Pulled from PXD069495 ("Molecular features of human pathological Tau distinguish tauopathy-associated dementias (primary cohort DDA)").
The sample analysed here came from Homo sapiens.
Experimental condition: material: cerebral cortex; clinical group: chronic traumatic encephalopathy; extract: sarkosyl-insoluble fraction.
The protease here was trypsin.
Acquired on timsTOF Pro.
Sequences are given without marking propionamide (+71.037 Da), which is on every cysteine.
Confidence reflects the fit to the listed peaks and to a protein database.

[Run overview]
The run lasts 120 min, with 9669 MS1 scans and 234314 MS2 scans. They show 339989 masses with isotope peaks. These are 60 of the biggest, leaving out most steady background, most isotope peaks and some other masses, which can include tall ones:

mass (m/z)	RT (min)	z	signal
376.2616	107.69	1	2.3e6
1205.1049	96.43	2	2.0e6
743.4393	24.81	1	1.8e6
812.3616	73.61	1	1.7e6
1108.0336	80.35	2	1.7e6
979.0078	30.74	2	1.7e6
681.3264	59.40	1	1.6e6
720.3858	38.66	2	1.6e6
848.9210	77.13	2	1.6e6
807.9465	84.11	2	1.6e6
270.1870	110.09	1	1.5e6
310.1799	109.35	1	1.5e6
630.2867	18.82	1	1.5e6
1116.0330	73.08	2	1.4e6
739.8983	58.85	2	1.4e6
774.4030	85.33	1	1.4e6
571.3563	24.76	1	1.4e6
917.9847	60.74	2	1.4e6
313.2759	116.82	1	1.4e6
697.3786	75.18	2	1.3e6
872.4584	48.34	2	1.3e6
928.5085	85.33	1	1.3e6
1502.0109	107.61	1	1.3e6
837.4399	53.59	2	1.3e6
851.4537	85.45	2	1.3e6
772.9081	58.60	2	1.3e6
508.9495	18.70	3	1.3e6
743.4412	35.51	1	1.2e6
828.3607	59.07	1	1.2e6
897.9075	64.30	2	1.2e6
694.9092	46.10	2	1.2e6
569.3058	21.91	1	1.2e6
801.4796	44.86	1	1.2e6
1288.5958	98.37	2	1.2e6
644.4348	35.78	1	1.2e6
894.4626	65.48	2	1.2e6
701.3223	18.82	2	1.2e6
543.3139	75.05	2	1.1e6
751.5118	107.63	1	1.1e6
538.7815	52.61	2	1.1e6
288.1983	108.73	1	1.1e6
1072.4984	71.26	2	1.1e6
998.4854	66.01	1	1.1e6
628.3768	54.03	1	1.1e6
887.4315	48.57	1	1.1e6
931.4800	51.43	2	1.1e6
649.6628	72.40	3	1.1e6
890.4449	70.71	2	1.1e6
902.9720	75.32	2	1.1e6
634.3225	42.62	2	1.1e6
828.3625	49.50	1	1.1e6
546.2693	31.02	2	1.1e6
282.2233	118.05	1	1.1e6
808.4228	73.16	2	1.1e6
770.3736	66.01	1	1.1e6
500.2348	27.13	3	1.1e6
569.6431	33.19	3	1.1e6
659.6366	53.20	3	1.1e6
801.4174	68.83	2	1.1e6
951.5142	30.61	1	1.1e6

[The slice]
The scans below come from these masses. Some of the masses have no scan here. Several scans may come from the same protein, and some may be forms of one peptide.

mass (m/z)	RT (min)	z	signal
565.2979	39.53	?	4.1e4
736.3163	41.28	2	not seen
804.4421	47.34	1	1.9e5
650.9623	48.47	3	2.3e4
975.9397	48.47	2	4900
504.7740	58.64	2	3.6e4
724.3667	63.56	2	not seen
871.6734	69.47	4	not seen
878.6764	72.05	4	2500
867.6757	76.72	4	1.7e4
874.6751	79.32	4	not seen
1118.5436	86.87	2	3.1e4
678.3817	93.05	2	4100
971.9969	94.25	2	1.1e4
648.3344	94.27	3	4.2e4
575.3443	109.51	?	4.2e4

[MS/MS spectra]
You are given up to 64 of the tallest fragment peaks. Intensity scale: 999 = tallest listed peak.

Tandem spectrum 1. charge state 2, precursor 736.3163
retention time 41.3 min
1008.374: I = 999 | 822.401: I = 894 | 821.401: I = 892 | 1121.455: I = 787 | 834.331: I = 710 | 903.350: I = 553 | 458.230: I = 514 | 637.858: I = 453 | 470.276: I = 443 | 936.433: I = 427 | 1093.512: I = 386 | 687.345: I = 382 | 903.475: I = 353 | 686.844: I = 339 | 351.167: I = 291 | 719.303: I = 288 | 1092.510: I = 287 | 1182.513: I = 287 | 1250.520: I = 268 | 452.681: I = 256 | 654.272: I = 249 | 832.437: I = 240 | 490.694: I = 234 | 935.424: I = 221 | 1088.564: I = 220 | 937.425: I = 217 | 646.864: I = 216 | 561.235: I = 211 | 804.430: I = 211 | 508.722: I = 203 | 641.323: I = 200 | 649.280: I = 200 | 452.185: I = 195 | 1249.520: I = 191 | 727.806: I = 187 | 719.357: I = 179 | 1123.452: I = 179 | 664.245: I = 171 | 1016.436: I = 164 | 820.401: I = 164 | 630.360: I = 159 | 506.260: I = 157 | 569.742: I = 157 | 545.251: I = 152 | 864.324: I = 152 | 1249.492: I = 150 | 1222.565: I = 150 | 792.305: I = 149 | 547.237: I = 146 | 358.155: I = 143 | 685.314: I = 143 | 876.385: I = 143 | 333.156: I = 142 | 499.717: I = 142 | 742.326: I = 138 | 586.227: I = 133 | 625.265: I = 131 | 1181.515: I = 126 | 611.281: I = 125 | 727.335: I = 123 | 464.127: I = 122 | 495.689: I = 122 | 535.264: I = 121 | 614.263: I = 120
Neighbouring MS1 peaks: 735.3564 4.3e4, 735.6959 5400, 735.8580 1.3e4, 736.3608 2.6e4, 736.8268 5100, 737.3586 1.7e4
Candidate: KEAESCDCLQGF 99%
Protein: Tubulin beta-4A chain (TUBB4A, P04350) (or a close relative)
Fragment assignments: y3-H2O (333.156), y3 (351.167), b4 (458.230), internal-CDC (464.127), b8-H2O++ (495.689), b5 (545.251), b9++ (561.235), b10++ (625.265), b6 (719.303), prec-NH3++ (727.806), b7 (834.331), b8 (1008.374), b9 (1121.455), b10 (1249.520), b10 M+1 (1250.520)

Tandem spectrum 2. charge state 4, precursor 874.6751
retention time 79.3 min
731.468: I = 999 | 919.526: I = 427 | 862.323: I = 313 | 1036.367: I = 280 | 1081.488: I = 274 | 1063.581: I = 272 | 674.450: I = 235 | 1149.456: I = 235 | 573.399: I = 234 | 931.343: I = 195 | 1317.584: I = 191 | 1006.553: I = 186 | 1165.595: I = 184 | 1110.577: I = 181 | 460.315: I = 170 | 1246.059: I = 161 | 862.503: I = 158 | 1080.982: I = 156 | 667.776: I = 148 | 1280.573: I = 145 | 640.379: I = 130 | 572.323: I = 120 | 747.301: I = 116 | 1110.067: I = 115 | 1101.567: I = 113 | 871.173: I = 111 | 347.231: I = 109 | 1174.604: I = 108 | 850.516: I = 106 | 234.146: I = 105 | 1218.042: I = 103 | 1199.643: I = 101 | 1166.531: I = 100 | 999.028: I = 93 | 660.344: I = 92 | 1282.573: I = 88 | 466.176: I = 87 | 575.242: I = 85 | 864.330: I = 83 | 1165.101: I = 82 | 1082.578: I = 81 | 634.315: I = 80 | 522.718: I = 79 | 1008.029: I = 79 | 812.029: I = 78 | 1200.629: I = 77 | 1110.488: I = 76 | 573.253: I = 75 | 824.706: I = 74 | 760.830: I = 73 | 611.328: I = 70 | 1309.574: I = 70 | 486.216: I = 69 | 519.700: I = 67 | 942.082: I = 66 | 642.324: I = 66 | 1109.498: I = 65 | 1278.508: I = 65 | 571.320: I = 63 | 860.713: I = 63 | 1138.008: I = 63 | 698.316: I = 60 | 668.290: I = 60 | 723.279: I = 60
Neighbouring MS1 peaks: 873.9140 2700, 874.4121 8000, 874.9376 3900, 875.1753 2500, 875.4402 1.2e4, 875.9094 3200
Candidate: [+27.9949]-KEAESCDCLQGFQLTHSLGGGTGSGMGTLLISK 45%; else [+27.9949]-KEAESCDCLQGFQLTHSLGGGTGSGMGTLLLSK 45%; else other 10%
Protein: Tubulin beta-4A chain (TUBB4A, P04350) (or a close relative)
Fragment assignments, assuming the first: y2 (234.146), y3 (347.231), y4 (460.315), b4 (486.216), b5 (573.253), y5 (573.399), b9++ (575.242), y13++ (611.328), b11++ (667.776), y6 (674.450), y7 (731.468), b6 (747.301), b7 (862.323), y8 (862.503), y9 (919.526), y21-H2O++ (999.028), y10 (1006.553), y21++ (1008.029), b8 (1036.367), y11 (1063.581), b18++ (1080.982), b18++ M+1 (1081.488), y23-NH3++ (1101.567), b19++ (1109.498), y23++ (1110.067), y23++ M+1 (1110.577), b20++ (1138.008), b9 (1149.456), y24-H2O++ (1165.101), y24-NH3++ (1165.595), b21++ (1166.531), b24-NH3++ (1280.573), b25++ (1317.584)

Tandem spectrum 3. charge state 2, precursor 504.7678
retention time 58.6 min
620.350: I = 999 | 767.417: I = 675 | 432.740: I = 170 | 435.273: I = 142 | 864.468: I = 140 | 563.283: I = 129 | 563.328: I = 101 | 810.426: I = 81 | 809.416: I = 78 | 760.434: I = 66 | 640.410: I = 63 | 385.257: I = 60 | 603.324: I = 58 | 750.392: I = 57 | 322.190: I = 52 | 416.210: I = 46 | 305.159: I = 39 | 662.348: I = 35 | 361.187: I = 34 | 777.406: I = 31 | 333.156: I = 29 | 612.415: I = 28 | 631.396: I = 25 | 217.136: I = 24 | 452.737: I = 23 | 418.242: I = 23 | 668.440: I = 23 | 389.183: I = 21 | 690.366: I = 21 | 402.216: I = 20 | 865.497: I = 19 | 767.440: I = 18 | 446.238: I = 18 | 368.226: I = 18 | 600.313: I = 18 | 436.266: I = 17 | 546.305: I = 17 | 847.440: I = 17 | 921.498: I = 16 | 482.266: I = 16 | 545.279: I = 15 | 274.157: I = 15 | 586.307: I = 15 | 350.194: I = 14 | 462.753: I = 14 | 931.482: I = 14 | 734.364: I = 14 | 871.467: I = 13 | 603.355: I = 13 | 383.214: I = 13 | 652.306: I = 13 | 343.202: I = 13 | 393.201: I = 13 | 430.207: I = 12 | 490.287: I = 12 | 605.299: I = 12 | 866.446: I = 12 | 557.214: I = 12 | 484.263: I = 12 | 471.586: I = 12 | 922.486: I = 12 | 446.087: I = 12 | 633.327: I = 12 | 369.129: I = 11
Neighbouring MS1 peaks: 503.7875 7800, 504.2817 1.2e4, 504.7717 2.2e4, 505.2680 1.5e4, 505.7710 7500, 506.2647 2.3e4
Candidate: SGPFGQIFR 50%; else SGPFGQLFR 50%
Protein: Tubulin beta-4A chain (TUBB4A, P04350) (or a close relative)
Fragment assignments, assuming the first: y2-NH3 (305.159), y2 (322.190), internal-FGQ (333.156), a4 (361.187), b4 (389.183), y3-NH3 (418.242), internal-PFGQ (430.207), y7++ (432.740), y3 (435.273), internal-FGQI (446.238), y8-NH3++ (452.737), y4-NH3 (546.305), y4 (563.328), y5-NH3 (603.324), y5 (620.350), y6-NH3 (750.392), y6 (767.417), y7-NH3 (847.440), y7 (864.468), y8 (921.498)

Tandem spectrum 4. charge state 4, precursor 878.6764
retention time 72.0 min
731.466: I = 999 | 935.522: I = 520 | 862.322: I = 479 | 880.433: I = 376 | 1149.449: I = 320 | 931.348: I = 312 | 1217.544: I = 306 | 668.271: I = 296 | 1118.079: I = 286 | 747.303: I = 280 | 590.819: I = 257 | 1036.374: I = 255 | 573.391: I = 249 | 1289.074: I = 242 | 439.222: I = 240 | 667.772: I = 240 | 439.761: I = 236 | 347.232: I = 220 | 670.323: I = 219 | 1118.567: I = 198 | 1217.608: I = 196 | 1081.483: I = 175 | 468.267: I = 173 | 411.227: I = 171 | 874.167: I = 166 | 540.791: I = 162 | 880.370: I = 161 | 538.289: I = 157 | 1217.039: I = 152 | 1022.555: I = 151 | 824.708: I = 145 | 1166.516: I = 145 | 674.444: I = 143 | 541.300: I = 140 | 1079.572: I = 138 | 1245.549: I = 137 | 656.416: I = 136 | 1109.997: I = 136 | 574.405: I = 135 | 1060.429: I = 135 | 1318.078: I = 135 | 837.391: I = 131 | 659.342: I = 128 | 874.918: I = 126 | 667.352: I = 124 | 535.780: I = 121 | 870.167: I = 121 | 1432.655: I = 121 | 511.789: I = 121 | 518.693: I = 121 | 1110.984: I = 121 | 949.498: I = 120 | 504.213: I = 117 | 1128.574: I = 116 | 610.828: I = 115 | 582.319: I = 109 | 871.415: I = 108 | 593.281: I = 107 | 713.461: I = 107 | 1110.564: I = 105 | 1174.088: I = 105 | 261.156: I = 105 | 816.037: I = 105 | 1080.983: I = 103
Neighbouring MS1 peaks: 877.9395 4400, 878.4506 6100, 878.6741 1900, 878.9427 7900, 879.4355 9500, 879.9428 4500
Candidate: [+27.9949]-KEAESCDCLQGFQLTHSLGGGTGSGM[+15.9949]GTLLISK 35%; else [+27.9949]-KEAESCDCLQGFQLTHSLGGGTGSGM[+15.9949]GTLLLSK 35%; else KEAES[+27.9949]CDCLQGFQLTHSLGGGTGSGM[+15.9949]GTLLISK 10%; else other 20%
Protein: Tubulin beta-4A chain (TUBB4A, P04350) (or a close relative)
Fragment assignments, assuming the first: y3 (347.232), y8++ (439.761), y9++ (468.267), y10++ (511.789), b8++ (518.693), y5 (573.391), y12++ (590.819), y15-H2O++ (667.352), b11++ (667.772), b11++ M+1 (668.271), y6 (674.444), y7-H2O (713.461), y7 (731.466), b6 (747.303), b7 (862.322), prec-H2O++++ (874.167), y9 (935.522), y10 (1022.555), b8 (1036.374), y11 (1079.572), b18++ (1080.983), b18++ M+1 (1081.483), y23++ (1118.079), b9 (1149.449), b21++ (1166.516), b22++ (1217.039), b22++ M+1 (1217.544), b23++ (1245.549), b24++ (1289.074)

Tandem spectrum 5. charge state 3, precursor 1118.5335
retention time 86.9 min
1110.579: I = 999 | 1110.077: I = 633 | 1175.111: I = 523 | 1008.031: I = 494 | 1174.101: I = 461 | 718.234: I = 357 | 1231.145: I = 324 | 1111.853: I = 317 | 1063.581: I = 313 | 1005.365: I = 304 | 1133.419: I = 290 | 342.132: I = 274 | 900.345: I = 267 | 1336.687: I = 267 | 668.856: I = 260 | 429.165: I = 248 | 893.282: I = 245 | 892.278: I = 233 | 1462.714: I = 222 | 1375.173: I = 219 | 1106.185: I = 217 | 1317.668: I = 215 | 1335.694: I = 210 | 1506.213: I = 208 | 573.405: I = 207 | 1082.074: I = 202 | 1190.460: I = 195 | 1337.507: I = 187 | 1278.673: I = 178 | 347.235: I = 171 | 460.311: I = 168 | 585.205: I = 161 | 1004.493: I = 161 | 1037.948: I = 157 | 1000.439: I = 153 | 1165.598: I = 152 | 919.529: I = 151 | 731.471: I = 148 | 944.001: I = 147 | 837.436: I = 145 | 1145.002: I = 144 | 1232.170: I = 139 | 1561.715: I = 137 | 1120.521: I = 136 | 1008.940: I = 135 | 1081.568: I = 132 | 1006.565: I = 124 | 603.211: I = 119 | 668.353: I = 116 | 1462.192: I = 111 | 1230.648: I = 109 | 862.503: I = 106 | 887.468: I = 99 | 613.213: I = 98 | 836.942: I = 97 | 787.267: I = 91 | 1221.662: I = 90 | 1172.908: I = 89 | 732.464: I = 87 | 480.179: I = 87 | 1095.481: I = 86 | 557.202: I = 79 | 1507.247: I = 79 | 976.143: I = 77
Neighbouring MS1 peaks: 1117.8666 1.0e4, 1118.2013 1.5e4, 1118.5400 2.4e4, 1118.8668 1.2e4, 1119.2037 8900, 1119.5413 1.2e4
Candidate: E[+14.0157]AESCDCLQGFQLTHSLGGGTGSGMGTLLISK 30%; else E[+14.0157]AESCDCLQGFQLTHSLGGGTGSGMGTLLLSK 30%; else EAE[+14.0157]SCDCLQGFQLTHSLGGGTGSGMGTLLISK 30%; else other 10%
Protein: Tubulin beta-4A chain (TUBB4A, P04350) (or a close relative)
Fragment assignments, assuming the first: y3 (347.235), y4 (460.311), y5 (573.405), y15++ (668.353), y7 (731.471), y18++ (836.942), y8 (862.503), y19++ (887.468), y9 (919.529), y20++ (944.001), y10 (1006.565), y21++ (1008.031), y11 (1063.581), y22++ (1081.568), y22++ M+1 (1082.074), b20++ (1095.481), y23++ (1110.077), y23++ M+1 (1110.579), y24-NH3++ (1165.598), y24++ (1174.101), y13 (1221.662), y25++ (1230.648), y14 (1278.673), y26++ (1317.668), y15 (1335.694), y15 M+1 (1336.687), y27++ (1375.173), y28++ (1462.192), y30-NH3++ (1561.715)

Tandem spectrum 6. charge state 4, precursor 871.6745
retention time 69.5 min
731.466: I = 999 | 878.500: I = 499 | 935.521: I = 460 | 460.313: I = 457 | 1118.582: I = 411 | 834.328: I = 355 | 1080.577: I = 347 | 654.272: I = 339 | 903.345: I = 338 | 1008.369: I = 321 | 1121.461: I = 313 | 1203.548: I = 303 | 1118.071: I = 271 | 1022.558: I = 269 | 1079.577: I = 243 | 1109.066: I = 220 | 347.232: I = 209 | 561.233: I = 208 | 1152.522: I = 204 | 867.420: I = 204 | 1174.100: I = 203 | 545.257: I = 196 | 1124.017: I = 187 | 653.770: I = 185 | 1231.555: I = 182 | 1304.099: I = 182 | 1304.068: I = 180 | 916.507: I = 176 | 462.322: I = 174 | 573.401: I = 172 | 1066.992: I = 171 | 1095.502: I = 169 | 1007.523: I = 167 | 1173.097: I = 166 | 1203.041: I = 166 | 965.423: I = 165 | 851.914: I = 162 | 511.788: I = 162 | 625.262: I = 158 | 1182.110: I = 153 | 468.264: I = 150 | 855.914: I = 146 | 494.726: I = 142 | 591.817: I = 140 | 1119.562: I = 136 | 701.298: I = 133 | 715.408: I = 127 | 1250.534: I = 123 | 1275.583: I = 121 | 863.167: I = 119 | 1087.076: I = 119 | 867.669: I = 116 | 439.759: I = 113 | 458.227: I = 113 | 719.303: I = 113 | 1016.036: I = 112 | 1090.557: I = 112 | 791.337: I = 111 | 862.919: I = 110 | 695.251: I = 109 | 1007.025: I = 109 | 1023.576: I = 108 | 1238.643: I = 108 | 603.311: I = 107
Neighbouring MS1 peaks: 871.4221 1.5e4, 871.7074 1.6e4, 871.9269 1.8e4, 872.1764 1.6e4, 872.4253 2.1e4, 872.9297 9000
Candidate: KEAESCDCLQGFQLTHSLGGGTGSGM[+15.9949]GTLLISK 50%; else KEAESCDCLQGFQLTHSLGGGTGSGM[+15.9949]GTLLLSK 50%
Protein: Tubulin beta-4A chain (TUBB4A, P04350) (or a close relative)
Fragment assignments, assuming the first: y3 (347.232), y8++ (439.759), b4 (458.227), y4 (460.313), y9++ (468.264), y10++ (511.788), b5 (545.257), b9++ (561.233), y5 (573.401), b10++ (625.262), b11++ (653.770), b6-H2O (701.298), b6 (719.303), y7 (731.466), b13++ (791.337), b7 (834.328), prec-NH3++++ (867.420), prec-NH3++++ M+1 (867.669), y8 (878.500), y9 (935.521), y21-H2O++ (1007.025), y21-NH3++ (1007.523), b8 (1008.369), y21++ (1016.036), y10 (1022.558), b18++ (1066.992), y11 (1079.577), y22-H2O++ (1080.577), b19++ (1095.502), y23-H2O++ (1109.066), y23++ (1118.071), y23++ M+1 (1118.582), b9 (1121.461), b20++ (1124.017), b21++ (1152.522), y24-H2O++ (1173.097), y24++ (1182.110), b22++ (1203.041), b22++ M+1 (1203.548), b23++ (1231.555), y25++ (1238.643)

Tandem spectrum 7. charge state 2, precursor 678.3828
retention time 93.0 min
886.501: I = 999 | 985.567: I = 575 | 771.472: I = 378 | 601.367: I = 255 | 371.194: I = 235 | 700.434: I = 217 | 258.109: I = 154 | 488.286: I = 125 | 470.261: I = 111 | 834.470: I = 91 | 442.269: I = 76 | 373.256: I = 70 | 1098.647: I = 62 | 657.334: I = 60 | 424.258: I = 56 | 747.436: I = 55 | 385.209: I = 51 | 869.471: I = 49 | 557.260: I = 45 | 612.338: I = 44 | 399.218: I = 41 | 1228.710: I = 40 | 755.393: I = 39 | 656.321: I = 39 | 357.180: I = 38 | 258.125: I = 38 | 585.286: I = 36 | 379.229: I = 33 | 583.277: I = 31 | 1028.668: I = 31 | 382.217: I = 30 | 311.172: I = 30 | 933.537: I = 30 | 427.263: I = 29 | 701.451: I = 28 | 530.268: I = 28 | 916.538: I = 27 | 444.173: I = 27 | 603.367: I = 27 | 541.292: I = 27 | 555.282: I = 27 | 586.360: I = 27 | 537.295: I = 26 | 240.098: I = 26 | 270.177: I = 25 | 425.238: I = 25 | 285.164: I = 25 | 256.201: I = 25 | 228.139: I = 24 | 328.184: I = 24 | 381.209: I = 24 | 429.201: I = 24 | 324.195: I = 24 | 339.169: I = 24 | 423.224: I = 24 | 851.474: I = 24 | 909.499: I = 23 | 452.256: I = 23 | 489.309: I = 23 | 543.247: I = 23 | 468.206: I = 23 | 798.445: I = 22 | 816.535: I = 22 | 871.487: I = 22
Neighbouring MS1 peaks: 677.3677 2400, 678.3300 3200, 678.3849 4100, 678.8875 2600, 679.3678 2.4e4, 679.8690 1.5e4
Candidate: GAELVDAVLDVVR 99%
Protein: Tubulin beta-4A chain (TUBB4A, P04350) (or a close relative)
Fragment assignments: b3-H2O (240.098), b3 (258.109), internal-LVD (328.184), b4 (371.194), y3 (373.256), internal-VDAV (385.209), a5 (442.269), b5-H2O (452.256), b5 (470.261), y4 (488.286), b6 (585.286), y5 (601.367), b7 (656.321), y6 (700.434), b8 (755.393), y7 (771.472), y8-NH3 (869.471), y8 (886.501), y9 (985.567), y10 (1098.647)

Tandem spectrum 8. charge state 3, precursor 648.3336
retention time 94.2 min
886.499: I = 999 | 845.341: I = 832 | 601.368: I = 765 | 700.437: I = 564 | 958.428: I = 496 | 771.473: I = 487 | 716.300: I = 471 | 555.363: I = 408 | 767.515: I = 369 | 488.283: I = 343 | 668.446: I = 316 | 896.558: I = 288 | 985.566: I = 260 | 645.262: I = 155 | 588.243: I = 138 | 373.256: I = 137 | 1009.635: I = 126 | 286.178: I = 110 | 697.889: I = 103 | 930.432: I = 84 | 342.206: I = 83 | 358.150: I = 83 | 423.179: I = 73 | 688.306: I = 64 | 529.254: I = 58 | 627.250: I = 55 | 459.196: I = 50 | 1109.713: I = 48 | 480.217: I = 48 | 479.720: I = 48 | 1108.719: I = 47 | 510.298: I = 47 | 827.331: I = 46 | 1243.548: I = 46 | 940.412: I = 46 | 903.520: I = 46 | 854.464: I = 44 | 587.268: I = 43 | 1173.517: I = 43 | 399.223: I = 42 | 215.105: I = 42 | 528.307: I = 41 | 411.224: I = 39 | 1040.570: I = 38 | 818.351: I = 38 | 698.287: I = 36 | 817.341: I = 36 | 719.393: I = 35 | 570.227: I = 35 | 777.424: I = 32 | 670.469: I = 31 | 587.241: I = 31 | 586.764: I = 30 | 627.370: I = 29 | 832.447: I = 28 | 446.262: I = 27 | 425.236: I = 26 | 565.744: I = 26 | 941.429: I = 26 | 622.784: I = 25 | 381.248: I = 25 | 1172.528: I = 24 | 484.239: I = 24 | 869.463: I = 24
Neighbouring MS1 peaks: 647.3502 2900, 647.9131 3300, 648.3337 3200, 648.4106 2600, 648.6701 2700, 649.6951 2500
Against scan 7, this peptide measures about 587.23 Da heavier. Shared peaks include that scan's y3, y4, y5, y6, y7, y8 and y9. Shifted by that mass: scan 7's b3 to 845.341 (b8 here), b4 to 958.428 (b9 here), b6 to 1172.528 (b11 here), b7 to 1243.548 (b12 here).
Candidate: GHYTEGAELVDAVLDVVR 99%
Protein: Tubulin beta-4A chain (TUBB4A, P04350) (or a close relative)
Fragment assignments: y6-NH3++ (342.206), b3 (358.150), y3 (373.256), internal-LVDA (399.223), b8++ (423.179), b4 (459.196), b9++ (479.720), b9++ M+1 (480.217), y4 (488.283), b10++ (529.254), b5-H2O (570.227), b11++ (586.764), b11++ M+1 (587.268), b5 (588.243), y5 (601.368), b6-H2O (627.250), b6 (645.262), a7 (688.306), b7-H2O (698.287), y6 (700.437), b7 (716.300), y7 (771.473), b8-H2O (827.331), b8 (845.341), y8-NH3 (869.463), y8 (886.499), a9 (930.432), b9-H2O (940.412), b9 (958.428), y9 (985.566), b11 (1172.528), b12 (1243.548)
Probable co-eluting peptide: SVVLEVLPLLGR (2+, m/z 647.91): b3 (286.178), b5 (528.307), y5 (555.363), b6 (627.370), y6 (668.446), y7 (767.515), y8 (896.558), y9 (1009.635)

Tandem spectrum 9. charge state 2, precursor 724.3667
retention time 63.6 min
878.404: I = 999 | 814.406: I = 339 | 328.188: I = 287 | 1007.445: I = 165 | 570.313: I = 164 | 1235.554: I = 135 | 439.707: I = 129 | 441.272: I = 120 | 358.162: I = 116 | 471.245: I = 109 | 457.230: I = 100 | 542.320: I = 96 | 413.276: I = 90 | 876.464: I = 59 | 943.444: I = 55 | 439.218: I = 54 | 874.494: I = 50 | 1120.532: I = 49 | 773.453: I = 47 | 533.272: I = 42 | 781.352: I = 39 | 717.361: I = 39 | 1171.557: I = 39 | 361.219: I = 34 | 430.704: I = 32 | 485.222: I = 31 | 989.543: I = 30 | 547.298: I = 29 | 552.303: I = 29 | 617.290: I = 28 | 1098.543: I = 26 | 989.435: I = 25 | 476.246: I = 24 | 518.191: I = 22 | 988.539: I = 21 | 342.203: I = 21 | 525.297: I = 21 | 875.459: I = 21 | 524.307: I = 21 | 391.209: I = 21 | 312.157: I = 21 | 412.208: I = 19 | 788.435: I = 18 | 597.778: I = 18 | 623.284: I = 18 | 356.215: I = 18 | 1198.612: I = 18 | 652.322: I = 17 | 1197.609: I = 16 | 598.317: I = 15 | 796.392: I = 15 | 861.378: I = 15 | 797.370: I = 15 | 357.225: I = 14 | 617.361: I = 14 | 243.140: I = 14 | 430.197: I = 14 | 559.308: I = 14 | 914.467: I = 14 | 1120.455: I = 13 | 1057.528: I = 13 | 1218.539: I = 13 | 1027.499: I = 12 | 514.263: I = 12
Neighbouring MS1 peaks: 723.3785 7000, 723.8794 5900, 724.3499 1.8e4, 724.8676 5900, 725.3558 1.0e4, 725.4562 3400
Candidate: LVDLEPGTM[+15.9949]DSVR 98%
Protein: Tubulin beta-4A chain (TUBB4A, P04350) (or a close relative)
Fragment assignments: b3 (328.188), internal-DLE (358.162), y3 (361.219), a4 (413.276), y8-H2O++ (430.704), y8++ (439.707), b4 (441.272), internal-VDLE (457.230), y4 (476.246), internal-PGTM[+15.9949]D (518.191), a5 (542.320), b5-H2O (552.303), b5 (570.313), y5 (623.284), y7 (781.352), y8-CH4SO (814.406), y8-NH3 (861.378), y8 (878.404), y9-CH4SO (943.444), y9-H2O (989.435), y9 (1007.445), y10 (1120.532), y11-CH4SO (1171.557), y11-NH3 (1218.539), y11 (1235.554)

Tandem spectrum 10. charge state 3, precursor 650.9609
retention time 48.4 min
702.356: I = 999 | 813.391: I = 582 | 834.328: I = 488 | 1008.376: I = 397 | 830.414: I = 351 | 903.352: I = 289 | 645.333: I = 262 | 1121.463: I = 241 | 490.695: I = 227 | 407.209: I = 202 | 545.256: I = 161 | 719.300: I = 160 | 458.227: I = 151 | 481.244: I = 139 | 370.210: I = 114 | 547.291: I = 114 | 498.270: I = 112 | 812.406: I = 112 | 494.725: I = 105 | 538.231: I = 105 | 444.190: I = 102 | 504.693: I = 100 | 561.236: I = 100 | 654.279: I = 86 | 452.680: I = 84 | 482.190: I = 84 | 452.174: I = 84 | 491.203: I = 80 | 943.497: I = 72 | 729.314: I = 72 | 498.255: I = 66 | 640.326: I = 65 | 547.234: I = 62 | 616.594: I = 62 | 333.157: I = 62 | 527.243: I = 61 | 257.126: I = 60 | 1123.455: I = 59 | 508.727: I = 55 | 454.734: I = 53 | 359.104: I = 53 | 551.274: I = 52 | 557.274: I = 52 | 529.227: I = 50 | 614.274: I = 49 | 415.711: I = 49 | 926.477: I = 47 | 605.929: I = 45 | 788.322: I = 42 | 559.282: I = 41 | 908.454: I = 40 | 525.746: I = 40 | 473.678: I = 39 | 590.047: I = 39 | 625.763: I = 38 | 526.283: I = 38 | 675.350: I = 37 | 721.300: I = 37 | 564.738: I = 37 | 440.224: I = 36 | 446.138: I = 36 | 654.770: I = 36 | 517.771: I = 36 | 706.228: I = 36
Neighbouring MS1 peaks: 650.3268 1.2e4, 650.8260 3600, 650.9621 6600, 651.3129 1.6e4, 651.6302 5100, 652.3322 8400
Relative to scan 1, this peptide measures about 479.24 Da heavier. Recurring here: that scan's b4, b5, b6, b7, b8, b9 and b9++. Shifted by that mass: scan 1's y3 to 830.414 (y7 here).
Candidate: KEAESCDCLQGFQLTH 99%
Protein: Tubulin beta-4A chain (TUBB4A, P04350) (or a close relative)
Fragment assignments: y2 (257.126), internal-QGF (333.157), y3 (370.210), y7++ (415.711), b4 (458.227), y4-NH3 (481.244), y4 (498.270), b8++ (504.693), b5-H2O (527.243), b5 (545.256), y9++ (559.282), b9++ (561.236), y5 (645.333), y6 (702.356), b6 (719.300), y7-H2O (812.406), y7-NH3 (813.391), y7 (830.414), b7 (834.328), y8-NH3 (926.477), y8 (943.497), b8 (1008.376), b9 (1121.463)

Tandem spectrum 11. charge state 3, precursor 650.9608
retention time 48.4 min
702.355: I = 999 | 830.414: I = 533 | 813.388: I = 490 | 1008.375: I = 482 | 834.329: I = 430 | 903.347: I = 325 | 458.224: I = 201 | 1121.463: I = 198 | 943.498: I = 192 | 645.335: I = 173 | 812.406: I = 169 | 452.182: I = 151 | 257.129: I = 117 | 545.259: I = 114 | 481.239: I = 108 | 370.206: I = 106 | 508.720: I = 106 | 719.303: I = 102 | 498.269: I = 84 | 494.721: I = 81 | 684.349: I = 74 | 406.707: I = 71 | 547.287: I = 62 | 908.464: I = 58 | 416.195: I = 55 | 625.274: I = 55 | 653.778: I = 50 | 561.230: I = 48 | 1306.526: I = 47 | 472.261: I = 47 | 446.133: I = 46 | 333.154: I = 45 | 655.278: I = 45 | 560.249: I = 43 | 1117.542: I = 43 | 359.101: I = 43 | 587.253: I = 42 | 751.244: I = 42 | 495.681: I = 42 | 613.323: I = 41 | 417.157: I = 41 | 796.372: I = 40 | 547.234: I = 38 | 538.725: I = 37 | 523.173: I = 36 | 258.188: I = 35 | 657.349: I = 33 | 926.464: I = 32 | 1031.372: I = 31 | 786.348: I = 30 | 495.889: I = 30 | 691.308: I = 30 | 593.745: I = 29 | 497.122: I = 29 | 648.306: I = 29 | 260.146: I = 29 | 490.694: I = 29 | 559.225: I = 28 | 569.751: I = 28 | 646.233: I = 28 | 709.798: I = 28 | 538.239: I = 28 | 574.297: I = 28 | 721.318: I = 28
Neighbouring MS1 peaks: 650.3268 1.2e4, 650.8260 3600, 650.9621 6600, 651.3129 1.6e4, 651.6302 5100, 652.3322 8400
Same precursor as scan 10 and at about the same time. Recurring here: scan 10's b9++, y2, y3, y4, y5, y6, y7 and y8.
Candidate: KEAESCDCLQGFQLTH 99%
Protein: Tubulin beta-4A chain (TUBB4A, P04350) (or a close relative)
Fragment assignments: y2 (257.129), internal-QGF (333.154), y3 (370.206), y7-H2O++ (406.707), internal-CLQ (416.195), b4 (458.224), y8++ (472.261), y4-NH3 (481.239), b8-H2O++ (495.681), y4 (498.269), b5 (545.259), b9++ (561.230), b10++ (625.274), y5 (645.335), b11++ (653.778), y6-H2O (684.349), a6 (691.308), y6 (702.355), b6 (719.303), y7-H2O (812.406), y7-NH3 (813.388), y7 (830.414), b7 (834.329), y8-NH3 (926.464), y8 (943.498), b8 (1008.375), y9 (1117.542), b9 (1121.463), b11 (1306.526)

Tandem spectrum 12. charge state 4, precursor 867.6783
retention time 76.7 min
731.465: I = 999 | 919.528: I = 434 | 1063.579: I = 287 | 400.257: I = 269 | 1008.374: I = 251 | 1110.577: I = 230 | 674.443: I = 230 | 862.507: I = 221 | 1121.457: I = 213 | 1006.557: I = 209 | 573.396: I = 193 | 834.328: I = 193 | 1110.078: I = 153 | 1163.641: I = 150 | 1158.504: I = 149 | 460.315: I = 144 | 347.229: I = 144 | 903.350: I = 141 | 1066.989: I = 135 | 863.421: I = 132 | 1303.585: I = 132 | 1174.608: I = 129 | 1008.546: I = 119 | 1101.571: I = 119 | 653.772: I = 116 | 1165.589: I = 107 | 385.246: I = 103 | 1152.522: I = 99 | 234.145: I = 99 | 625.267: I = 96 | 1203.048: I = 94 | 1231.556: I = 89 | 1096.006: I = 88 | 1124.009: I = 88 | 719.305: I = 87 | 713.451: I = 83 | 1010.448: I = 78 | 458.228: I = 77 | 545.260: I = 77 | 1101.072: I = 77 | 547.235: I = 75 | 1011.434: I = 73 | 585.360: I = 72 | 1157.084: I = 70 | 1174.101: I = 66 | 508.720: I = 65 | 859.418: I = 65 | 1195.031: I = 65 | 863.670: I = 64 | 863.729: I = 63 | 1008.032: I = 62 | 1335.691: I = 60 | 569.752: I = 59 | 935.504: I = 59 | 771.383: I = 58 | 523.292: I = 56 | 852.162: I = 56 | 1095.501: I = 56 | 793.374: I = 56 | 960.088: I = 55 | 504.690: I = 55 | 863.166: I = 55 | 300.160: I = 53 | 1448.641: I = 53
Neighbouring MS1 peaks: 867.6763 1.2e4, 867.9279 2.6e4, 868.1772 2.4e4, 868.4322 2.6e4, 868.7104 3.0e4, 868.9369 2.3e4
Candidate: KEAESCDCLQGFQLTHSLGGGTGSGMGTLLISK 50%; else KEAESCDCLQGFQLTHSLGGGTGSGMGTLLLSK 50%
Protein: Tubulin beta-4A chain (TUBB4A, P04350) (or a close relative)
Fragment assignments, assuming the first: y2 (234.145), y3 (347.229), internal-GTLL (385.246), b4 (458.228), y4 (460.315), b8++ (504.690), y11-H2O++ (523.292), b5 (545.260), y5 (573.396), b10++ (625.267), b11++ (653.772), y6 (674.443), y7-H2O (713.451), b6 (719.305), y7 (731.465), b7 (834.328), y8 (862.507), prec-H2O++++ (863.166), prec-NH3++++ (863.421), prec-NH3++++ M+1 (863.670), y9 (919.528), y10 (1006.557), y21++ (1008.032), b8 (1008.374), b17++ (1010.448), y11 (1063.579), b18++ (1066.989), b19++ (1095.501), b19++ M+1 (1096.006), y23-H2O++ (1101.072), y23-NH3++ (1101.571), y23++ (1110.078), y23++ M+1 (1110.577), b9 (1121.457), b20++ (1124.009), b21++ (1152.522), y24-NH3++ (1165.589), y24++ (1174.101), y24++ M+1 (1174.608), b22++ (1203.048), b23++ (1231.556), b25++ (1303.585), y15 (1335.691)

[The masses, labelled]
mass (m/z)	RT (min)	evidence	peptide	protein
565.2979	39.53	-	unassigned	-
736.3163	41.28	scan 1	KEAESCDCLQGF	TUBB4A (or a close relative)
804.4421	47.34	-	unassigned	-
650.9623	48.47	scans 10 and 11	KEAESCDCLQGFQLTH	TUBB4A (or a close relative)
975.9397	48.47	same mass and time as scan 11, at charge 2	KEAESCDCLQGFQLTH	TUBB4A (or a close relative)
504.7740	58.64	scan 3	SGPFGQIFR (I or L uncertain)	TUBB4A (or a close relative)
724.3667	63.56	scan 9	LVDLEPGTM[+15.9949]DSVR	TUBB4A (or a close relative)
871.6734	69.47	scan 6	KEAESCDCLQGFQLTHSLGGGTGSGM[+15.9949]GTLLISK (I or L uncertain)	TUBB4A (or a close relative)
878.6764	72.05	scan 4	[+27.9949]-KEAESCDCLQGFQLTHSLGGGTGSGM[+15.9949]GTLLISK (site uncertain)	TUBB4A (or a close relative)
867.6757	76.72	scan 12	KEAESCDCLQGFQLTHSLGGGTGSGMGTLLISK (I or L uncertain)	TUBB4A (or a close relative)
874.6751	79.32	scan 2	[+27.9949]-KEAESCDCLQGFQLTHSLGGGTGSGMGTLLISK (I or L uncertain)	TUBB4A (or a close relative)
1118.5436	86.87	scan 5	E[+14.0157]AESCDCLQGFQLTHSLGGGTGSGMGTLLISK (site uncertain)	TUBB4A (or a close relative)
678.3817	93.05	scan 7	GAELVDAVLDVVR	TUBB4A (or a close relative)
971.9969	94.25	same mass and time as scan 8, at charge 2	GHYTEGAELVDAVLDVVR	TUBB4A (or a close relative)
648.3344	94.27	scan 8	GHYTEGAELVDAVLDVVR	TUBB4A (or a close relative)
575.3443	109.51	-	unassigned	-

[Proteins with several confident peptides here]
- Scans 1, 2, 3, 4, 5, 6, 7, 8, 9, 10, 11 and 12: 8 peptides of Tubulin beta-4A chain (TUBB4A, P04350). These scans cover residues 65-86 and 104-154 of its 444 residues. Each could also come from a close relative.